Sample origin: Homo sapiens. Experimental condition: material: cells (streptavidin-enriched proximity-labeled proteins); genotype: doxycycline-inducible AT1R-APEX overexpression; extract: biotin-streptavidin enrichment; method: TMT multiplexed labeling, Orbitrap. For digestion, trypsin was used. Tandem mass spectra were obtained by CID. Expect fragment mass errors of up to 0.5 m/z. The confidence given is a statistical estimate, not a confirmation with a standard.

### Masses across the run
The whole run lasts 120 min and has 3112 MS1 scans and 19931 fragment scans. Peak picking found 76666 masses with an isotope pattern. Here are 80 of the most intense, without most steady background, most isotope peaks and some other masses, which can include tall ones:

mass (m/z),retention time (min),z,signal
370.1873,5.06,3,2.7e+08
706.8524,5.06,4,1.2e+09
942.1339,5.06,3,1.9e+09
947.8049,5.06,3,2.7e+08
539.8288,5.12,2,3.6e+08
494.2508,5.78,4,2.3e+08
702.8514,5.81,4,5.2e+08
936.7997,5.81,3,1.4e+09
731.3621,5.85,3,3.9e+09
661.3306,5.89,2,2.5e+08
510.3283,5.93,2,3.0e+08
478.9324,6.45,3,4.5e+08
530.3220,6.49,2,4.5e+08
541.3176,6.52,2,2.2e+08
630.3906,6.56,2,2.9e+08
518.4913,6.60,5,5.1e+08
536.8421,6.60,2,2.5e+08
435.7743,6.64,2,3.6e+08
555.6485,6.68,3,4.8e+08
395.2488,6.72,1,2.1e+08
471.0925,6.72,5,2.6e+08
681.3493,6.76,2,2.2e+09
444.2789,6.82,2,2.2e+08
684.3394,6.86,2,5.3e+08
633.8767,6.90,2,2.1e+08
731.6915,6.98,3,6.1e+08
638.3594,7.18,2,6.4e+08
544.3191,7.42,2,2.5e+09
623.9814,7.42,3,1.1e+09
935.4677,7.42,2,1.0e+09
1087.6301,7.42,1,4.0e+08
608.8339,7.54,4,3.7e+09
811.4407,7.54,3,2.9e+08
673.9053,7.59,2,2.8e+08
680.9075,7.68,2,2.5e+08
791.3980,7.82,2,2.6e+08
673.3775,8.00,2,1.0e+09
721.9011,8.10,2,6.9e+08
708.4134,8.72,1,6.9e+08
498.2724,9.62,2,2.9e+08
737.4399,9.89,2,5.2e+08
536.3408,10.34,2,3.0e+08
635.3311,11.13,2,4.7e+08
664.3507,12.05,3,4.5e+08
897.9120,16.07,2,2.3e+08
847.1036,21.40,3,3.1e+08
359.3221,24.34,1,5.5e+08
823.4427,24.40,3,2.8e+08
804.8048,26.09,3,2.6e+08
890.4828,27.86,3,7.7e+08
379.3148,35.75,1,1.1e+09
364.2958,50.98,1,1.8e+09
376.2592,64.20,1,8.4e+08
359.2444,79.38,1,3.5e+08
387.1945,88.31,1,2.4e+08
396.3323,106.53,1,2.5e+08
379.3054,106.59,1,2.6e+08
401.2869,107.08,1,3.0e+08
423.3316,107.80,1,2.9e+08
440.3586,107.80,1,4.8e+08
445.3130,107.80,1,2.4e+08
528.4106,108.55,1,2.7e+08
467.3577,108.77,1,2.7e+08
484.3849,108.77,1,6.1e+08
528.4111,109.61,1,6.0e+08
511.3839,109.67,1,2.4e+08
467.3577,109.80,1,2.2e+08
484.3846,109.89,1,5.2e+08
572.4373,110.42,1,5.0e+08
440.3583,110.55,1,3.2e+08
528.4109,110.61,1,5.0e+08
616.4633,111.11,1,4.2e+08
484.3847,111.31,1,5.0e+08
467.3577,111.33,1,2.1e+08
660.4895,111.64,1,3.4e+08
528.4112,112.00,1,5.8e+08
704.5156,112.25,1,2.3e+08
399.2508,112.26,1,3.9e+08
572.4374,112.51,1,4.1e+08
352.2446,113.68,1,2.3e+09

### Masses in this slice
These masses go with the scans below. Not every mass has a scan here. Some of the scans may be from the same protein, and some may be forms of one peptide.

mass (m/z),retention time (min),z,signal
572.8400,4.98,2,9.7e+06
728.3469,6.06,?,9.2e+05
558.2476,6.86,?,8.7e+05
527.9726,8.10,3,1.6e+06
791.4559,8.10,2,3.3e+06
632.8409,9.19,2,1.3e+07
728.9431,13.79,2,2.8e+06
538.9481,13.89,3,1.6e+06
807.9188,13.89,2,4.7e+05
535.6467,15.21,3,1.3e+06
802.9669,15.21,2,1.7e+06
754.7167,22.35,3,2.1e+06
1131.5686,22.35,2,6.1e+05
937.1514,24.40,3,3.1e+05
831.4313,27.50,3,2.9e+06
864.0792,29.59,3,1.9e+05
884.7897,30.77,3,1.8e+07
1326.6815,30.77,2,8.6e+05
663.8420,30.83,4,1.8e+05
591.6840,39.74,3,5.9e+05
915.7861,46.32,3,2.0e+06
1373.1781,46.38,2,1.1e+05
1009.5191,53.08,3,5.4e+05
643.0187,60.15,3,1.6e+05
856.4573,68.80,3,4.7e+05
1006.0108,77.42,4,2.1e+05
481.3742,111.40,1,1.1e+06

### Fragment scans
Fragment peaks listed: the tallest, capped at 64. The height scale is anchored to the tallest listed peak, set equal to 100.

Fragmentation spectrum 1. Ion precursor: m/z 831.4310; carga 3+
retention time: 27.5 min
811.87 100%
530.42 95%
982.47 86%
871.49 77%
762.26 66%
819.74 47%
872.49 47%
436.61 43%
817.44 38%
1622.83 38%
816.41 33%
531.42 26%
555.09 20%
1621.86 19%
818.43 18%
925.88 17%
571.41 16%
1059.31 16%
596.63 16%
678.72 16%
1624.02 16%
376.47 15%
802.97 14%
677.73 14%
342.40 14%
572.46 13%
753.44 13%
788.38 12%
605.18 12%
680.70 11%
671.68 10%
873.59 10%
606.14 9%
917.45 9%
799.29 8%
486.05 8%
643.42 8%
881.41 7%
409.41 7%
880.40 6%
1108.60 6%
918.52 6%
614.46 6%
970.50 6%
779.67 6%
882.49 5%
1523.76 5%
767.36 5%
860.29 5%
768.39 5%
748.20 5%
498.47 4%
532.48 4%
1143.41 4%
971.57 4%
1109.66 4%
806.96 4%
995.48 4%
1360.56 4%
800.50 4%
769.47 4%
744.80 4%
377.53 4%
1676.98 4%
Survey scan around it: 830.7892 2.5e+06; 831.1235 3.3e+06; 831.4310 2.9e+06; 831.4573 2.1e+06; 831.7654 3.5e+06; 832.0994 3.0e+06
Matched peaks: y1 376.47, y3 530.42, y6 871.49, y6^2+ 436.61, y7 970.50, y7^2+ 486.05, b4 614.46, b6 799.29, b11^2+ 680.70, b12^2+ 762.26, b13 1621.86, b13^2+ 811.87, b14^2+ 860.29, b15^2+ 925.88, b18^2+ 1059.31, b11-18^2+ or b5 671.68, y1 iso1 377.53, y3 iso1 531.42, y6 iso1 872.49, y7 iso1 971.57
Assignment: (+229.16)-SSPLGQNDN(+0.98)SEYVPMLPGK(+229.16), probability 0.55 or (+229.16)-SSPLGQN(+0.98)DNSEYVPMLPGK(+229.16), probability 0.35 or (+229.16)-SSPLGQ(+0.98)NDNSEYVPMLPGK(+229.16), probability 0.10
The peaks do not settle the modification site.

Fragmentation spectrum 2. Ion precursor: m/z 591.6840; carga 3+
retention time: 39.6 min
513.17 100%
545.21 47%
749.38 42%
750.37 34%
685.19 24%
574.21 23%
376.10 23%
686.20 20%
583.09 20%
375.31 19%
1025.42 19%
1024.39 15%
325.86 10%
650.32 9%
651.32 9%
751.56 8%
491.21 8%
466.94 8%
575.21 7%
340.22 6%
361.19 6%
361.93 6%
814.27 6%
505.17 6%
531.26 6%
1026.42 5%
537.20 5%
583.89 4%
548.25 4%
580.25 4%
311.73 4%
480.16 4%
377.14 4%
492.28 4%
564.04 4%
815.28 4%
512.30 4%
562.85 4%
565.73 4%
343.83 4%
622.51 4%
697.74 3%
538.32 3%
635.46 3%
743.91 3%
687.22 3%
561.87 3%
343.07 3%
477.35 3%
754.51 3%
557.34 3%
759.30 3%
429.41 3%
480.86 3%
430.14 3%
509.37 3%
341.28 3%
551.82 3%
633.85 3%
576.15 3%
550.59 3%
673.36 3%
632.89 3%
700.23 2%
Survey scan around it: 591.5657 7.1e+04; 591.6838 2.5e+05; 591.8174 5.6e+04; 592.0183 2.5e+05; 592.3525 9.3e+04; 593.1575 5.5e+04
Matched peaks: y4 531.26, y6 685.19, y7 814.27, y9 1024.39, b3 537.20, b4^2+ 325.86, b5 749.38, b5^2+ 375.31, b8^2+ 545.21, y9^2+ or y4-18 513.17, b4 or b11^2+ 650.32, y7 iso1 815.28
Assignment: (+229.16)-HLGLVPLEPGGWLR, probability 0.99

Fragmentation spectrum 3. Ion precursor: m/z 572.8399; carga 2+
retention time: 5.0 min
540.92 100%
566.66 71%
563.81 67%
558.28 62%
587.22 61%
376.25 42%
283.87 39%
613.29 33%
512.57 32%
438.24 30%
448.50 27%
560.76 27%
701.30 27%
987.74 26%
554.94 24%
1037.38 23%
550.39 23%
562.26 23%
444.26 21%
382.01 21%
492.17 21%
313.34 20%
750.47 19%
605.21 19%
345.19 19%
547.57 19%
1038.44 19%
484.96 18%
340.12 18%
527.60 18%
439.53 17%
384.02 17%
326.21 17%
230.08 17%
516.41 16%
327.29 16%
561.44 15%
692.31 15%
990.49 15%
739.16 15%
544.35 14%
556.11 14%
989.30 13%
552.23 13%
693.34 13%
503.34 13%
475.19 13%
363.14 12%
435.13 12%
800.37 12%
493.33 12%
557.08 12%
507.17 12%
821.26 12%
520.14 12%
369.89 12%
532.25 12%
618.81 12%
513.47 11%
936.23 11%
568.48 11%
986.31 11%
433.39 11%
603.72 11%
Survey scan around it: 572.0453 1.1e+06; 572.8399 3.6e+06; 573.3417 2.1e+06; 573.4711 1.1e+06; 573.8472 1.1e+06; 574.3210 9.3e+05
Matched peaks: y1 376.25, y2 433.39, y4 587.22, y5 701.30, y6 800.37, b1 345.19, b2 444.26, b3 558.28, prec-18^2+ 563.81
Assignment: (+229.16)-DVNPGGK(+229.16), probability 0.65

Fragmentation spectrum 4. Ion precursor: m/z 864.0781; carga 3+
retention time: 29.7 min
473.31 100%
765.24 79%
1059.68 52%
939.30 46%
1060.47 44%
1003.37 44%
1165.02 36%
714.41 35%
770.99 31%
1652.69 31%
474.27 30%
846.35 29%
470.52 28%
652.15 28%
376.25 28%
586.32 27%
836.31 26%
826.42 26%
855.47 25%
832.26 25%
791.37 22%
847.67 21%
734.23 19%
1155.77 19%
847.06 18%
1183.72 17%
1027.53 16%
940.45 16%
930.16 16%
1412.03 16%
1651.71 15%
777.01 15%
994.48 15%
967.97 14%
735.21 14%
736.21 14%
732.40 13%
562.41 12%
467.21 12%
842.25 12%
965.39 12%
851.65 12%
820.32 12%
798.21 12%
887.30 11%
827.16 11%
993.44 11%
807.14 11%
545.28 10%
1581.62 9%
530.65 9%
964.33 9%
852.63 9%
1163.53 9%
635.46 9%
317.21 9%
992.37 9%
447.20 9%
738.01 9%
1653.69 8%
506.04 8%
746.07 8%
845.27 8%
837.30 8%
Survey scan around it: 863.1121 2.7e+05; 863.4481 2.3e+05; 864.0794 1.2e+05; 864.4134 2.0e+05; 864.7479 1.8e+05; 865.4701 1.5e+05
Matched peaks: y1 376.25, y2 473.31, y3 586.32, y5 714.41, y8^2+ 470.52, y9^2+ 506.04, y16^2+ 965.39, b7 992.37, b12 1651.71, b12^2+ 826.42, b15^2+ 939.30, b17^2+ 1003.37, b18^2+ 1059.68, a1 317.21, a7 964.33, y2 iso1 474.27
Assignment: (+229.16)-DNDSESDYM(+15.99)FMAPGAGAIPK(+229.16), probability 0.80 or (+229.16)-DNDSESDYMFM(+15.99)APGAGAIPK(+229.16), probability 0.20
The peaks do not settle the modification site.

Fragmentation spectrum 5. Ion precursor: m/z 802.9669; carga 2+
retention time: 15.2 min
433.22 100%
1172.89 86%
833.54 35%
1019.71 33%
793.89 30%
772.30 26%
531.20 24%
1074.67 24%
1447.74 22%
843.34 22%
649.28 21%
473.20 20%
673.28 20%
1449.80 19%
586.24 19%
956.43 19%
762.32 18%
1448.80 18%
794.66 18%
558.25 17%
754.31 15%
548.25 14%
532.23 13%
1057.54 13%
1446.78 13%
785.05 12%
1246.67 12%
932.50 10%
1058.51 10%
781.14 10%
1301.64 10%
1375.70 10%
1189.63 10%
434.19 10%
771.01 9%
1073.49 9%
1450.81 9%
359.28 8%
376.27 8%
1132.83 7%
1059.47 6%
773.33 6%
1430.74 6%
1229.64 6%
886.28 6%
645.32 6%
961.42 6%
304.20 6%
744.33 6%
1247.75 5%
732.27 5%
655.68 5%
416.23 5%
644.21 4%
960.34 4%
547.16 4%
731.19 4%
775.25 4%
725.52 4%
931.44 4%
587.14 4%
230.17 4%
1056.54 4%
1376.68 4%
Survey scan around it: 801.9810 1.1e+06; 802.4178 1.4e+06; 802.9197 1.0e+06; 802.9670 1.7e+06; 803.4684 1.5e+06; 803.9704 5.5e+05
Matched peaks: y1 376.27, y2 433.22, y3 548.25, y4 649.28, y5 762.32, y6 833.54, y7 932.50, y8 1019.71, y10 1246.67, b1 359.28, b2 473.20, b3 586.24, b4 673.28, b5 772.30, b6 843.34, b7 956.43, b8 1057.54, y2-17 416.23, y3-17 531.20, b5-18 754.31, a3 558.25, a4 645.32, prec-18^2+ 793.89, y2 iso1 434.19, b3 iso1 587.14, b5 iso1 773.33, b8 iso1 1058.51, y10 iso1 1247.75
Assignment: (+229.16)-ENISVALTDGK(+229.16), probability 0.99

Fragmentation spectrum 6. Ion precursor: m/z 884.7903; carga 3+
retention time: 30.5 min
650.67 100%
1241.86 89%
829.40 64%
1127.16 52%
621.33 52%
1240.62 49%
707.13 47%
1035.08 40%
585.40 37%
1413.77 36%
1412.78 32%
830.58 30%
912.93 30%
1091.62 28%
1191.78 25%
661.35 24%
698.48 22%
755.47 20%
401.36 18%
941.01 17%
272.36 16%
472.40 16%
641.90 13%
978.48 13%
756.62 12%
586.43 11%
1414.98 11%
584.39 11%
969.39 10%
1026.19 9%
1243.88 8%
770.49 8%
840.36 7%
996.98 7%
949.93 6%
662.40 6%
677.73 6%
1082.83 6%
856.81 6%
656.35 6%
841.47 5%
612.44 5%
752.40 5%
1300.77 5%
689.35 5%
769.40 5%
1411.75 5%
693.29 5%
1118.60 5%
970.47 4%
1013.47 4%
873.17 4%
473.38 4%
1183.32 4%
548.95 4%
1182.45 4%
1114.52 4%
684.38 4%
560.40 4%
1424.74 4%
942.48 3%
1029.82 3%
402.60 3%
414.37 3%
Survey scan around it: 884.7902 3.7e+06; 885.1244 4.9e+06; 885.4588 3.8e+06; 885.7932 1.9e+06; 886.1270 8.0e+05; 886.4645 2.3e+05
Matched peaks: y2 272.36, y3 401.36, y4 472.40, y5 585.40, y6 698.48, y7 755.47, y11 1240.62, y17^2+ 912.93, b3 560.40, b4 661.35, b6 829.40, b8 1013.47, b9 1114.52, b11^2+ 650.67, b12 1412.78, b12^2+ 707.13, y4 iso1 473.38, y5 iso1 586.43, b4 iso1 662.40, y7 iso1 756.62, b6 iso1 830.58
Assignment: (+229.16)-ESNTPAPSTQGLPDSWGIIAEPR, probability 0.99

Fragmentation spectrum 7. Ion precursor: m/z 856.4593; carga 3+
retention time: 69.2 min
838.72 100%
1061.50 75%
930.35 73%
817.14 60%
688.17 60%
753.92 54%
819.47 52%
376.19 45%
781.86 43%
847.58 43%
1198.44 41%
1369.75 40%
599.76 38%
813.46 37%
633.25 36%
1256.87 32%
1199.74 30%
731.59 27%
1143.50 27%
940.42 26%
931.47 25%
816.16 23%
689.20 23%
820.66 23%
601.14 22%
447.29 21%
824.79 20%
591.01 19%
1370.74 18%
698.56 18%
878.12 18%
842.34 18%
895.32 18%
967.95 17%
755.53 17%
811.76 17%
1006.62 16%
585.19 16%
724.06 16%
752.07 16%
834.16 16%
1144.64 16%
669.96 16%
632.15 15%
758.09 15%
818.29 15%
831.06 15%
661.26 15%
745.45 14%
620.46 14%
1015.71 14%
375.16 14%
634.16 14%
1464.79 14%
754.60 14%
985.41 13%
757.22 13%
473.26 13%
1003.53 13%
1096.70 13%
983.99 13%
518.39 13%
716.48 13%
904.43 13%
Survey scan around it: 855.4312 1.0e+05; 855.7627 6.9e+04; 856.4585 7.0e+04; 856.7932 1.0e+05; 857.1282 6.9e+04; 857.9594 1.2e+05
Matched peaks: y3 375.16, y5 601.14, y6 688.17, y7 817.14, y8 930.35, y9 1061.50, y10 1198.44, y10^2+ 599.76, y15^2+ 878.12, b3 585.19, b5 813.46, b8 1143.50, b10 1369.75, b11^2+ 753.92, b12^2+ 819.47, b14^2+ 940.42, b15^2+ 983.99, y6 iso1 689.20, y7 iso1 818.29, y8 iso1 931.47, b8 iso1 1144.64, b10 iso1 1370.74
Assignment: (+229.16)-LLEIDNSELLHMLESPESLR, probability 0.99

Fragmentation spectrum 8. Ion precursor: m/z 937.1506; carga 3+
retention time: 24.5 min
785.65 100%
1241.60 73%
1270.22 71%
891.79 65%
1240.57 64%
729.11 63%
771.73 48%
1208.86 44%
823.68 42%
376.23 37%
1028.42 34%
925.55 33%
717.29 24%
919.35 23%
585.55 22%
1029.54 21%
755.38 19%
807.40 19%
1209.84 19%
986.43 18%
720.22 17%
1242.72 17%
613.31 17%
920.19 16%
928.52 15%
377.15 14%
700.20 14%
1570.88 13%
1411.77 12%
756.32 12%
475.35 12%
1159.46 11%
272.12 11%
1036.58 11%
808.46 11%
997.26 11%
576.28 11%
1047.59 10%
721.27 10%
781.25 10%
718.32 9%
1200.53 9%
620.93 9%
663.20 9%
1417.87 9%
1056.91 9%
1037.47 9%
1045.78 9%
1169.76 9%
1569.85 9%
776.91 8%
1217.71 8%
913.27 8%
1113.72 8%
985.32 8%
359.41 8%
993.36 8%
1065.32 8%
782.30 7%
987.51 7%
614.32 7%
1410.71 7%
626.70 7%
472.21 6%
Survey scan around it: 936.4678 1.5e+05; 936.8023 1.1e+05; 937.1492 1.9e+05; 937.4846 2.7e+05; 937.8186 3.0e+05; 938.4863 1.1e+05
Compared with scan 6, this peptide measures about 157.08 Da heavier. Recurring here: that scan's y2, y4, y7 and y11. Moved by the same mass, divided by the ion's charge: that scan's b3 to 717.29 (b4 here), b6 to 986.43 (b7 here), b11^2+ to 729.11 (b12^2+ here), b12 to 1569.85 (b13 here), b12^2+ to 785.65 (b13^2+ here).
Matched peaks: y2 272.12, y4 472.21, y7 755.38, y9 1028.42, y11 1240.57, y11^2+ 620.93, y13 1410.71, b4 717.29, b4^2+ 359.41, b7 986.43, b12^2+ 729.11, b13 1569.85, b13^2+ 785.65, b15^2+ 891.79, b18^2+ 1056.91, b20^2+ 1169.76, b11^2+ or b4-17 700.20, b4 iso1 718.32, y7 iso1 756.32, y9 iso1 1029.54
Assignment: (+229.16)-RESN(+0.98)TPAPSTQGLPDSWGIIAEPR, probability 0.85

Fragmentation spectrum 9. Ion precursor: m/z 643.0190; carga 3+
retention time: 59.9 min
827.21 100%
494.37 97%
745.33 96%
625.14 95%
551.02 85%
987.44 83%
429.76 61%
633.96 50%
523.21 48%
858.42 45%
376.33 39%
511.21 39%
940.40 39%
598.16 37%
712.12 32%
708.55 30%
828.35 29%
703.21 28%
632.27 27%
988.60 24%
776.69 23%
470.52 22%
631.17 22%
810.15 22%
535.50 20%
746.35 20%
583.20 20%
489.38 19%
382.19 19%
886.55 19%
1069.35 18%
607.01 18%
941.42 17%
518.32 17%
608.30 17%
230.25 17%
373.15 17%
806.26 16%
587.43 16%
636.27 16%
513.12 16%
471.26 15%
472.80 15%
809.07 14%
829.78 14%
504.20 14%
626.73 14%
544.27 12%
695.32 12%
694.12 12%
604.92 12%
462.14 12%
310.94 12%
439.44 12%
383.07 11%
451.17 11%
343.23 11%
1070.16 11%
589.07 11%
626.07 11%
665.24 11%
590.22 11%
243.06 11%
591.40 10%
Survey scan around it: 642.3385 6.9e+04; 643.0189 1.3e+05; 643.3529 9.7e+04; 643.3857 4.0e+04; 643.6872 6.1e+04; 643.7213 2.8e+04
Matched peaks: y3 382.19, y4 511.21, y5 598.16, y6 712.12, y7 827.21, y8 940.40, y9 1069.35, y9^2+ 535.50, b1 343.23, b4 632.27, b5 745.33, b6 858.42, b7 987.44, b7^2+ 494.37, b8^2+ 551.02, b9^2+ 608.30, b10^2+ 665.24, b11^2+ 708.55, b13^2+ 829.78, b14^2+ 886.55, b5 iso1 746.35, y7 iso1 828.35, y8 iso1 941.42, b7 iso1 988.60, y9 iso1 1070.16
Assignment: (+229.16)-ITGMLLEIDNSELLH, probability 0.99

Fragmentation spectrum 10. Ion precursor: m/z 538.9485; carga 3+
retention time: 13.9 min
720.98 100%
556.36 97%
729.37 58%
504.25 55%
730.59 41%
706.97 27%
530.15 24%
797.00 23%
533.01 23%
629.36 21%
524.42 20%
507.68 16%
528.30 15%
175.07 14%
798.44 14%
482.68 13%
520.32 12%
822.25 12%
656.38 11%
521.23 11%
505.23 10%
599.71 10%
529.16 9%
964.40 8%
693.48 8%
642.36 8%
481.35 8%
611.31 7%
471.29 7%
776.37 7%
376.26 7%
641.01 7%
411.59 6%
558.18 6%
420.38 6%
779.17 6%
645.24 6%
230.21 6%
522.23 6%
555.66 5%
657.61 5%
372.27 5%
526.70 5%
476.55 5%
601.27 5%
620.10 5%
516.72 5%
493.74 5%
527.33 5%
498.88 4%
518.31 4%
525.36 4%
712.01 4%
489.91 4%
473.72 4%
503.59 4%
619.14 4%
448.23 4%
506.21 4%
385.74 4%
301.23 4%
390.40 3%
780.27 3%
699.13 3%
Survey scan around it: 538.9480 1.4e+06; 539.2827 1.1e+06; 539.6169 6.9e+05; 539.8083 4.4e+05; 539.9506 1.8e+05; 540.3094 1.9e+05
Matched peaks: y1 175.07, y4 504.25, y7^2+ 420.38, y8^2+ 493.74, b1 301.23, b2 372.27, b3 471.29, b4 558.18, b5 629.36, b6 776.37, b9^2+ 556.36, b10^2+ 599.71, b11^2+ 656.38, b12^2+ 720.98, y7-17 822.25, y9-18^2+ 520.32, b5-18 611.31, prec-18^3+ 533.01, y4 iso1 505.23
Assignment: (+229.16)-AAVSAFPTDSLER with a sodium ion in place of a proton (+21.982 Da) (unlocalised), probability 0.90

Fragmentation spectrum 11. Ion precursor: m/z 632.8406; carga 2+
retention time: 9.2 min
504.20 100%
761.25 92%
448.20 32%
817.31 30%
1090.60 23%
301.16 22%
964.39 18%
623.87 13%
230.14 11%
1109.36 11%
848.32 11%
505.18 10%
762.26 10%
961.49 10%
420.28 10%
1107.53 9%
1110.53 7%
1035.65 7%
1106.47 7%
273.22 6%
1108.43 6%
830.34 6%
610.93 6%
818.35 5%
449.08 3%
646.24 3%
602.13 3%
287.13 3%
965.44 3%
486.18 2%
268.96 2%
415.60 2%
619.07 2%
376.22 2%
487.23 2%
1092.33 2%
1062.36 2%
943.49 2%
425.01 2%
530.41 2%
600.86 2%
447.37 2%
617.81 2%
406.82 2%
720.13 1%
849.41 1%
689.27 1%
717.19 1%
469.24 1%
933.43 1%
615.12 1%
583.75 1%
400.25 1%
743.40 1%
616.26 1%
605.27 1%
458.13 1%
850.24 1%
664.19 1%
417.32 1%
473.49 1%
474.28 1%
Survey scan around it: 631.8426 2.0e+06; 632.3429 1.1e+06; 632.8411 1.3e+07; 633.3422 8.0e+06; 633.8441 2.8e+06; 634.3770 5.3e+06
Matched peaks: y4 504.20, y7 817.31, y8 964.39, b1 301.16, b2 448.20, b4 646.24, b5 761.25, b6 848.32, b7 961.49, b8 1090.60, y2-17 287.13, y4-18 486.18, y5-17 602.13, b6-18 830.34, a1 273.22, a2 420.28, prec-18^2+ 623.87, b2 iso1 449.08, y4 iso1 505.18, b5 iso1 762.26, y7 iso1 818.35, b6 iso1 849.41, y8 iso1 965.44
Assignment: (+229.16)-AFPTDSLER, probability 0.99

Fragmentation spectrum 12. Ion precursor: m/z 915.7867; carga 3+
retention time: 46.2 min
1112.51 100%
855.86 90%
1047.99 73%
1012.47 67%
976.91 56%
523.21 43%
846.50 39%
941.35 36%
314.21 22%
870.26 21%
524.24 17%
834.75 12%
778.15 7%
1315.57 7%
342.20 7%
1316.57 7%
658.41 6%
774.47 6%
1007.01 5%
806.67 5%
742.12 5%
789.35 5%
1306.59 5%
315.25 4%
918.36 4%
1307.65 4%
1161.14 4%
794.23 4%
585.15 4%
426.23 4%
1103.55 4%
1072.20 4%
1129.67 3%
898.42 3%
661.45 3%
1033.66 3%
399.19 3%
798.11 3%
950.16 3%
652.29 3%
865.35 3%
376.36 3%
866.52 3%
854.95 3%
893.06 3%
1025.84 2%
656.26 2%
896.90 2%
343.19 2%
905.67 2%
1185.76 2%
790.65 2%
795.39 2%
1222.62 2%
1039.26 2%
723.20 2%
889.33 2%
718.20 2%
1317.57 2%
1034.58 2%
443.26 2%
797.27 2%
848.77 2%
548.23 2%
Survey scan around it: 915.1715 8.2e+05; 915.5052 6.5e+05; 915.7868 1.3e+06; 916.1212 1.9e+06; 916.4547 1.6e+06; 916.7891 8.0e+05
Matched peaks: y3 426.23, y4 523.21, y5 652.29, y7 794.23, y8 865.35, b3 548.23, b4 661.45, b6 789.35, b9 1129.67, b11 1315.57, b15^2+ 834.75, b16^2+ 870.26, b18^2+ 941.35, b19^2+ 976.91, b20^2+ 1012.47, b21^2+ 1047.99, y9-18 918.36, b22^2+ or b9-17 1112.51, y4 iso1 524.24, y7 iso1 795.39, b11 iso1 1316.57
Assignment: (+229.16)-C(+57.02)GTLGAQPDGEPAALAAAAAAEPPFY, probability 0.99

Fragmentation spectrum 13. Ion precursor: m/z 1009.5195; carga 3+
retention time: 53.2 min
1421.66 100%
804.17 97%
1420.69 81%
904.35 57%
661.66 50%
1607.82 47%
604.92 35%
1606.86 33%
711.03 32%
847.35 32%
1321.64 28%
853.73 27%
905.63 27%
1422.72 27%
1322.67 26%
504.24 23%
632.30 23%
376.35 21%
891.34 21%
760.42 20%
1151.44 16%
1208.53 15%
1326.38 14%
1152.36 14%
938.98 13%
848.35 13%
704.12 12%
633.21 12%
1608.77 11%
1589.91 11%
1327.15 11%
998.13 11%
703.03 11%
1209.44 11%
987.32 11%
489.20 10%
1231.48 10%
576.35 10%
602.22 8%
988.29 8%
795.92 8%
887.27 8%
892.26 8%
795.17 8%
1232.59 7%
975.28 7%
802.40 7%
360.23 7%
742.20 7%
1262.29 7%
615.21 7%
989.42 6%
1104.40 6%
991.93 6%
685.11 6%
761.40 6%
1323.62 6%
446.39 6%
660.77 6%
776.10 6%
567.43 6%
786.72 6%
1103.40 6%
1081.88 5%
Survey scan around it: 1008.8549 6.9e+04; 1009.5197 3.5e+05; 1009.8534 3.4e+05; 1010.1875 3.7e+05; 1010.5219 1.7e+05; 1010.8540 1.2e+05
Matched peaks: y1 376.35, y2 504.24, y3 632.30, y4 760.42, y5 847.35, y6 904.35, y12 1606.86, y12^2+ 804.17, y13^2+ 853.73, y15^2+ 938.98, b6 891.34, b8 1151.44, b8^2+ 576.35, b9 1208.53, b9^2+ 604.92, b10 1321.64, b11 1420.69, b11^2+ 711.03, b21^2+ 1262.29, b22^2+ 1326.38, b7-17 or y7-18 987.32, y3 iso1 633.21, y4 iso1 761.40, y5 iso1 848.35, b6 iso1 892.26, b8 iso1 1152.36, b9 iso1 1209.44, b10 iso1 1322.67
Assignment: (+229.16)-SESNEDLFGLVPFDEITGSQQQK(+229.16), probability 0.99

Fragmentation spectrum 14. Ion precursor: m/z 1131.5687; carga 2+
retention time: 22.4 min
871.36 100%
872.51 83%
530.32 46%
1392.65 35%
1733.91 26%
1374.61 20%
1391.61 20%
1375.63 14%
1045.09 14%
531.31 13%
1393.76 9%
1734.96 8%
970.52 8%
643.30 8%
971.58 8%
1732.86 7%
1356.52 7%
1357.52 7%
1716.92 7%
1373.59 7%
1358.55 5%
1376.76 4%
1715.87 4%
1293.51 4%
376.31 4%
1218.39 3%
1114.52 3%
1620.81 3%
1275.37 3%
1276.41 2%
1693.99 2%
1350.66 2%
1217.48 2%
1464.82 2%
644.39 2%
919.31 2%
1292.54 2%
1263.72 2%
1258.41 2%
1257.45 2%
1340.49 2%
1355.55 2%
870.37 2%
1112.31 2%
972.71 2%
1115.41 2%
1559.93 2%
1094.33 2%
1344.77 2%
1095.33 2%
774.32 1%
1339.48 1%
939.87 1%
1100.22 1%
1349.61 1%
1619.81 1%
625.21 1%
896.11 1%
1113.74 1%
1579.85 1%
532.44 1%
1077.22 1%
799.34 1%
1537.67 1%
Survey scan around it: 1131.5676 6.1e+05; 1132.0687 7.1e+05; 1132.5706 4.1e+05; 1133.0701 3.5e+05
Matched peaks: y1 376.31, y3 530.32, y4 643.30, y6 871.36, y7 970.52, b12 1292.54, b13 1391.61, b16 1732.86, b12-17 1275.37, b13-18 1373.59, b13-17 1374.61, b16-17 1715.87, y3 iso1 531.31, y4 iso1 644.39, b12-17 iso1 1276.41, b13-17 iso1 1375.63
Assignment: SSPLGQNDNSEYVPMLPGK(+229.16), probability 0.99

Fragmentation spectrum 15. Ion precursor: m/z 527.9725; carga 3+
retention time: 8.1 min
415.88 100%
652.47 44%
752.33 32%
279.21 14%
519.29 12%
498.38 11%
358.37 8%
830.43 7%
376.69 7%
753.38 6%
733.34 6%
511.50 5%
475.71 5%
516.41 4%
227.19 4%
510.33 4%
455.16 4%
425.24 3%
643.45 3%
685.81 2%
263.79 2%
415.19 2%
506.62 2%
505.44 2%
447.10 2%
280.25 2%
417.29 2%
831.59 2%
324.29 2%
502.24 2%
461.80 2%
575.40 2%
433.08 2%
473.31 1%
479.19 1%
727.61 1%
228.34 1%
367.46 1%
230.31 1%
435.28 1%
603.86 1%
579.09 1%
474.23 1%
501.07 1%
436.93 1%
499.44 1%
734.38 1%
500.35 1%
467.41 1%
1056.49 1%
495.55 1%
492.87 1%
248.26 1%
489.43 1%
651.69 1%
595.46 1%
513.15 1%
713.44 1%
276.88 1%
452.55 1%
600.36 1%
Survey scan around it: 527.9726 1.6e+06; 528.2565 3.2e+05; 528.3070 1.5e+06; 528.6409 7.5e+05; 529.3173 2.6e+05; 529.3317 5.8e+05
Matched peaks: y2 279.21, y4 733.34, y5 830.43, y5^2+ 415.88, b2 455.16, b5 752.33, b5^2+ 376.69, b6^2+ 425.24, b8^2+ 652.47, b8-18^2+ 643.45, a3 498.38, b5 iso1 753.38, y5 iso1 831.59
Assignment: (+229.16)-QPAPEPPK(+229.16)PY, probability 0.99

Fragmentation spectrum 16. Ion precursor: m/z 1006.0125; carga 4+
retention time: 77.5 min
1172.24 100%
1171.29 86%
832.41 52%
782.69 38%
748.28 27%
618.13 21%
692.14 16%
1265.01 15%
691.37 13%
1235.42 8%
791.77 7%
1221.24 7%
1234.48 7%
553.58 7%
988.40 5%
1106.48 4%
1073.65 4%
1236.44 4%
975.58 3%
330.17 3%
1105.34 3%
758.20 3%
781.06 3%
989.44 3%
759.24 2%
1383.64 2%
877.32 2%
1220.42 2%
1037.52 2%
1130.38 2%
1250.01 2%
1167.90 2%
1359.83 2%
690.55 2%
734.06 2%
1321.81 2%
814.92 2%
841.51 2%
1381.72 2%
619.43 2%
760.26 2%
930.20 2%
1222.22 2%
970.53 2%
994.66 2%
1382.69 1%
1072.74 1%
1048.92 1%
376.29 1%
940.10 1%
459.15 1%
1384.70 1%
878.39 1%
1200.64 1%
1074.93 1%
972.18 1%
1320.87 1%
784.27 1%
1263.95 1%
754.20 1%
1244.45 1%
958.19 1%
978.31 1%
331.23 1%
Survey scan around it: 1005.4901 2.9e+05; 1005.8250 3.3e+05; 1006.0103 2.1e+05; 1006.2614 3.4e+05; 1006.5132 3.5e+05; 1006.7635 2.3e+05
Matched peaks: y10 1383.64, y10^2+ 692.14, y19^2+ 1171.29, y19^3+ 781.06, y20^2+ 1220.42, b4 748.28, b5 877.32, b7 1105.34, b8 1234.48, b8^2+ 618.13, b9^2+ 691.37, b5 iso1 878.39, y10 iso1 1384.70
Assignment: (+229.16)-IFEEEEVEFISVPVPEFADSDPANIVHDFNK(+229.16), probability 0.90

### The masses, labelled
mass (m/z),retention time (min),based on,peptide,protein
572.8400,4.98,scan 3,(+229.16)-DVNPGGK(+229.16) (uncertain),"SRRM2, if the peptide is right"
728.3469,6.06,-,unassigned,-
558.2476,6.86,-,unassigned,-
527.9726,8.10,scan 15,(+229.16)-QPAPEPPK(+229.16)PY,SRRM2
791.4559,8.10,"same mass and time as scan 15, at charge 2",(+229.16)-QPAPEPPK(+229.16)PY,SRRM2
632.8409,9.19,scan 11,(+229.16)-AFPTDSLER,IRS4
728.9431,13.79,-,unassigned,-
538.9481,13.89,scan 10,(+229.16)-AAVSAFPTDSLER with a sodium ion in place of a proton (+21.982 Da) (unlocalised),IRS4
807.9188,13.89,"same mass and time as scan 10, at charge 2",(+229.16)-AAVSAFPTDSLER + a sodium ion in place of a proton (+21.982 Da) (site open),IRS4
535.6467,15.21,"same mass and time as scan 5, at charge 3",(+229.16)-ENISVALTDGK(+229.16),BMP2K
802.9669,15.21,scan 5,(+229.16)-ENISVALTDGK(+229.16),BMP2K
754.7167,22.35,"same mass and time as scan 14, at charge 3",SSPLGQNDNSEYVPMLPGK(+229.16),IRS4
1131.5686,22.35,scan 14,SSPLGQNDNSEYVPMLPGK(+229.16),IRS4
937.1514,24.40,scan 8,(+229.16)-RESN(+0.98)TPAPSTQGLPDSWGIIAEPR,IRS4
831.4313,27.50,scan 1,(+229.16)-SSPLGQNDN(+0.98)SEYVPMLPGK(+229.16) (site uncertain),IRS4
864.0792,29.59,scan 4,(+229.16)-DNDSESDYM(+15.99)FMAPGAGAIPK(+229.16) (site uncertain),IRS4
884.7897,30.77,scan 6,(+229.16)-ESNTPAPSTQGLPDSWGIIAEPR,IRS4
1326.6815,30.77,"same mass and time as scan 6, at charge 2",(+229.16)-ESNTPAPSTQGLPDSWGIIAEPR,IRS4
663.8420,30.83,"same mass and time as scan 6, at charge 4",(+229.16)-ESNTPAPSTQGLPDSWGIIAEPR,IRS4
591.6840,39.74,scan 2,(+229.16)-HLGLVPLEPGGWLR,IRS4
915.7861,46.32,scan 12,(+229.16)-C(+57.02)GTLGAQPDGEPAALAAAAAAEPPFY,IRS4
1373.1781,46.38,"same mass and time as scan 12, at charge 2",(+229.16)-C(+57.02)GTLGAQPDGEPAALAAAAAAEPPFY,IRS4
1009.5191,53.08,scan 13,(+229.16)-SESNEDLFGLVPFDEITGSQQQK(+229.16),BMP2K
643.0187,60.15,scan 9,(+229.16)-ITGMLLEIDNSELLH,PABPC1 (or a close relative)
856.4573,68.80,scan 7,(+229.16)-LLEIDNSELLHMLESPESLR,PABPC1 (or a close relative)
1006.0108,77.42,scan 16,(+229.16)-IFEEEEVEFISVPVPEFADSDPANIVHDFNK(+229.16),ITM2B
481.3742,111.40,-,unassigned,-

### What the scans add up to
- Scans 1, 2, 4, 6, 8, 10, 11, 12 and 14: 8 peptides of Insulin receptor substrate 4 (IRS4, O14654). These scans cover residues 206-231, 360-373, 772-791, 817-835, 929-952 and 1098-1110 of its 1257 residues.
- Scans 5 and 13: 2 peptides of BMP-2-inducible protein kinase (BMP2K, Q9NSY1). These scans cover residues 947-969 and 1043-1053 of its 1161 residues.
- Scans 7 and 9: 2 peptides of Polyadenylate-binding protein 1 (PABPC1, P11940). These scans cover residues 581-604 of its 636 residues. Each could also come from a close relative.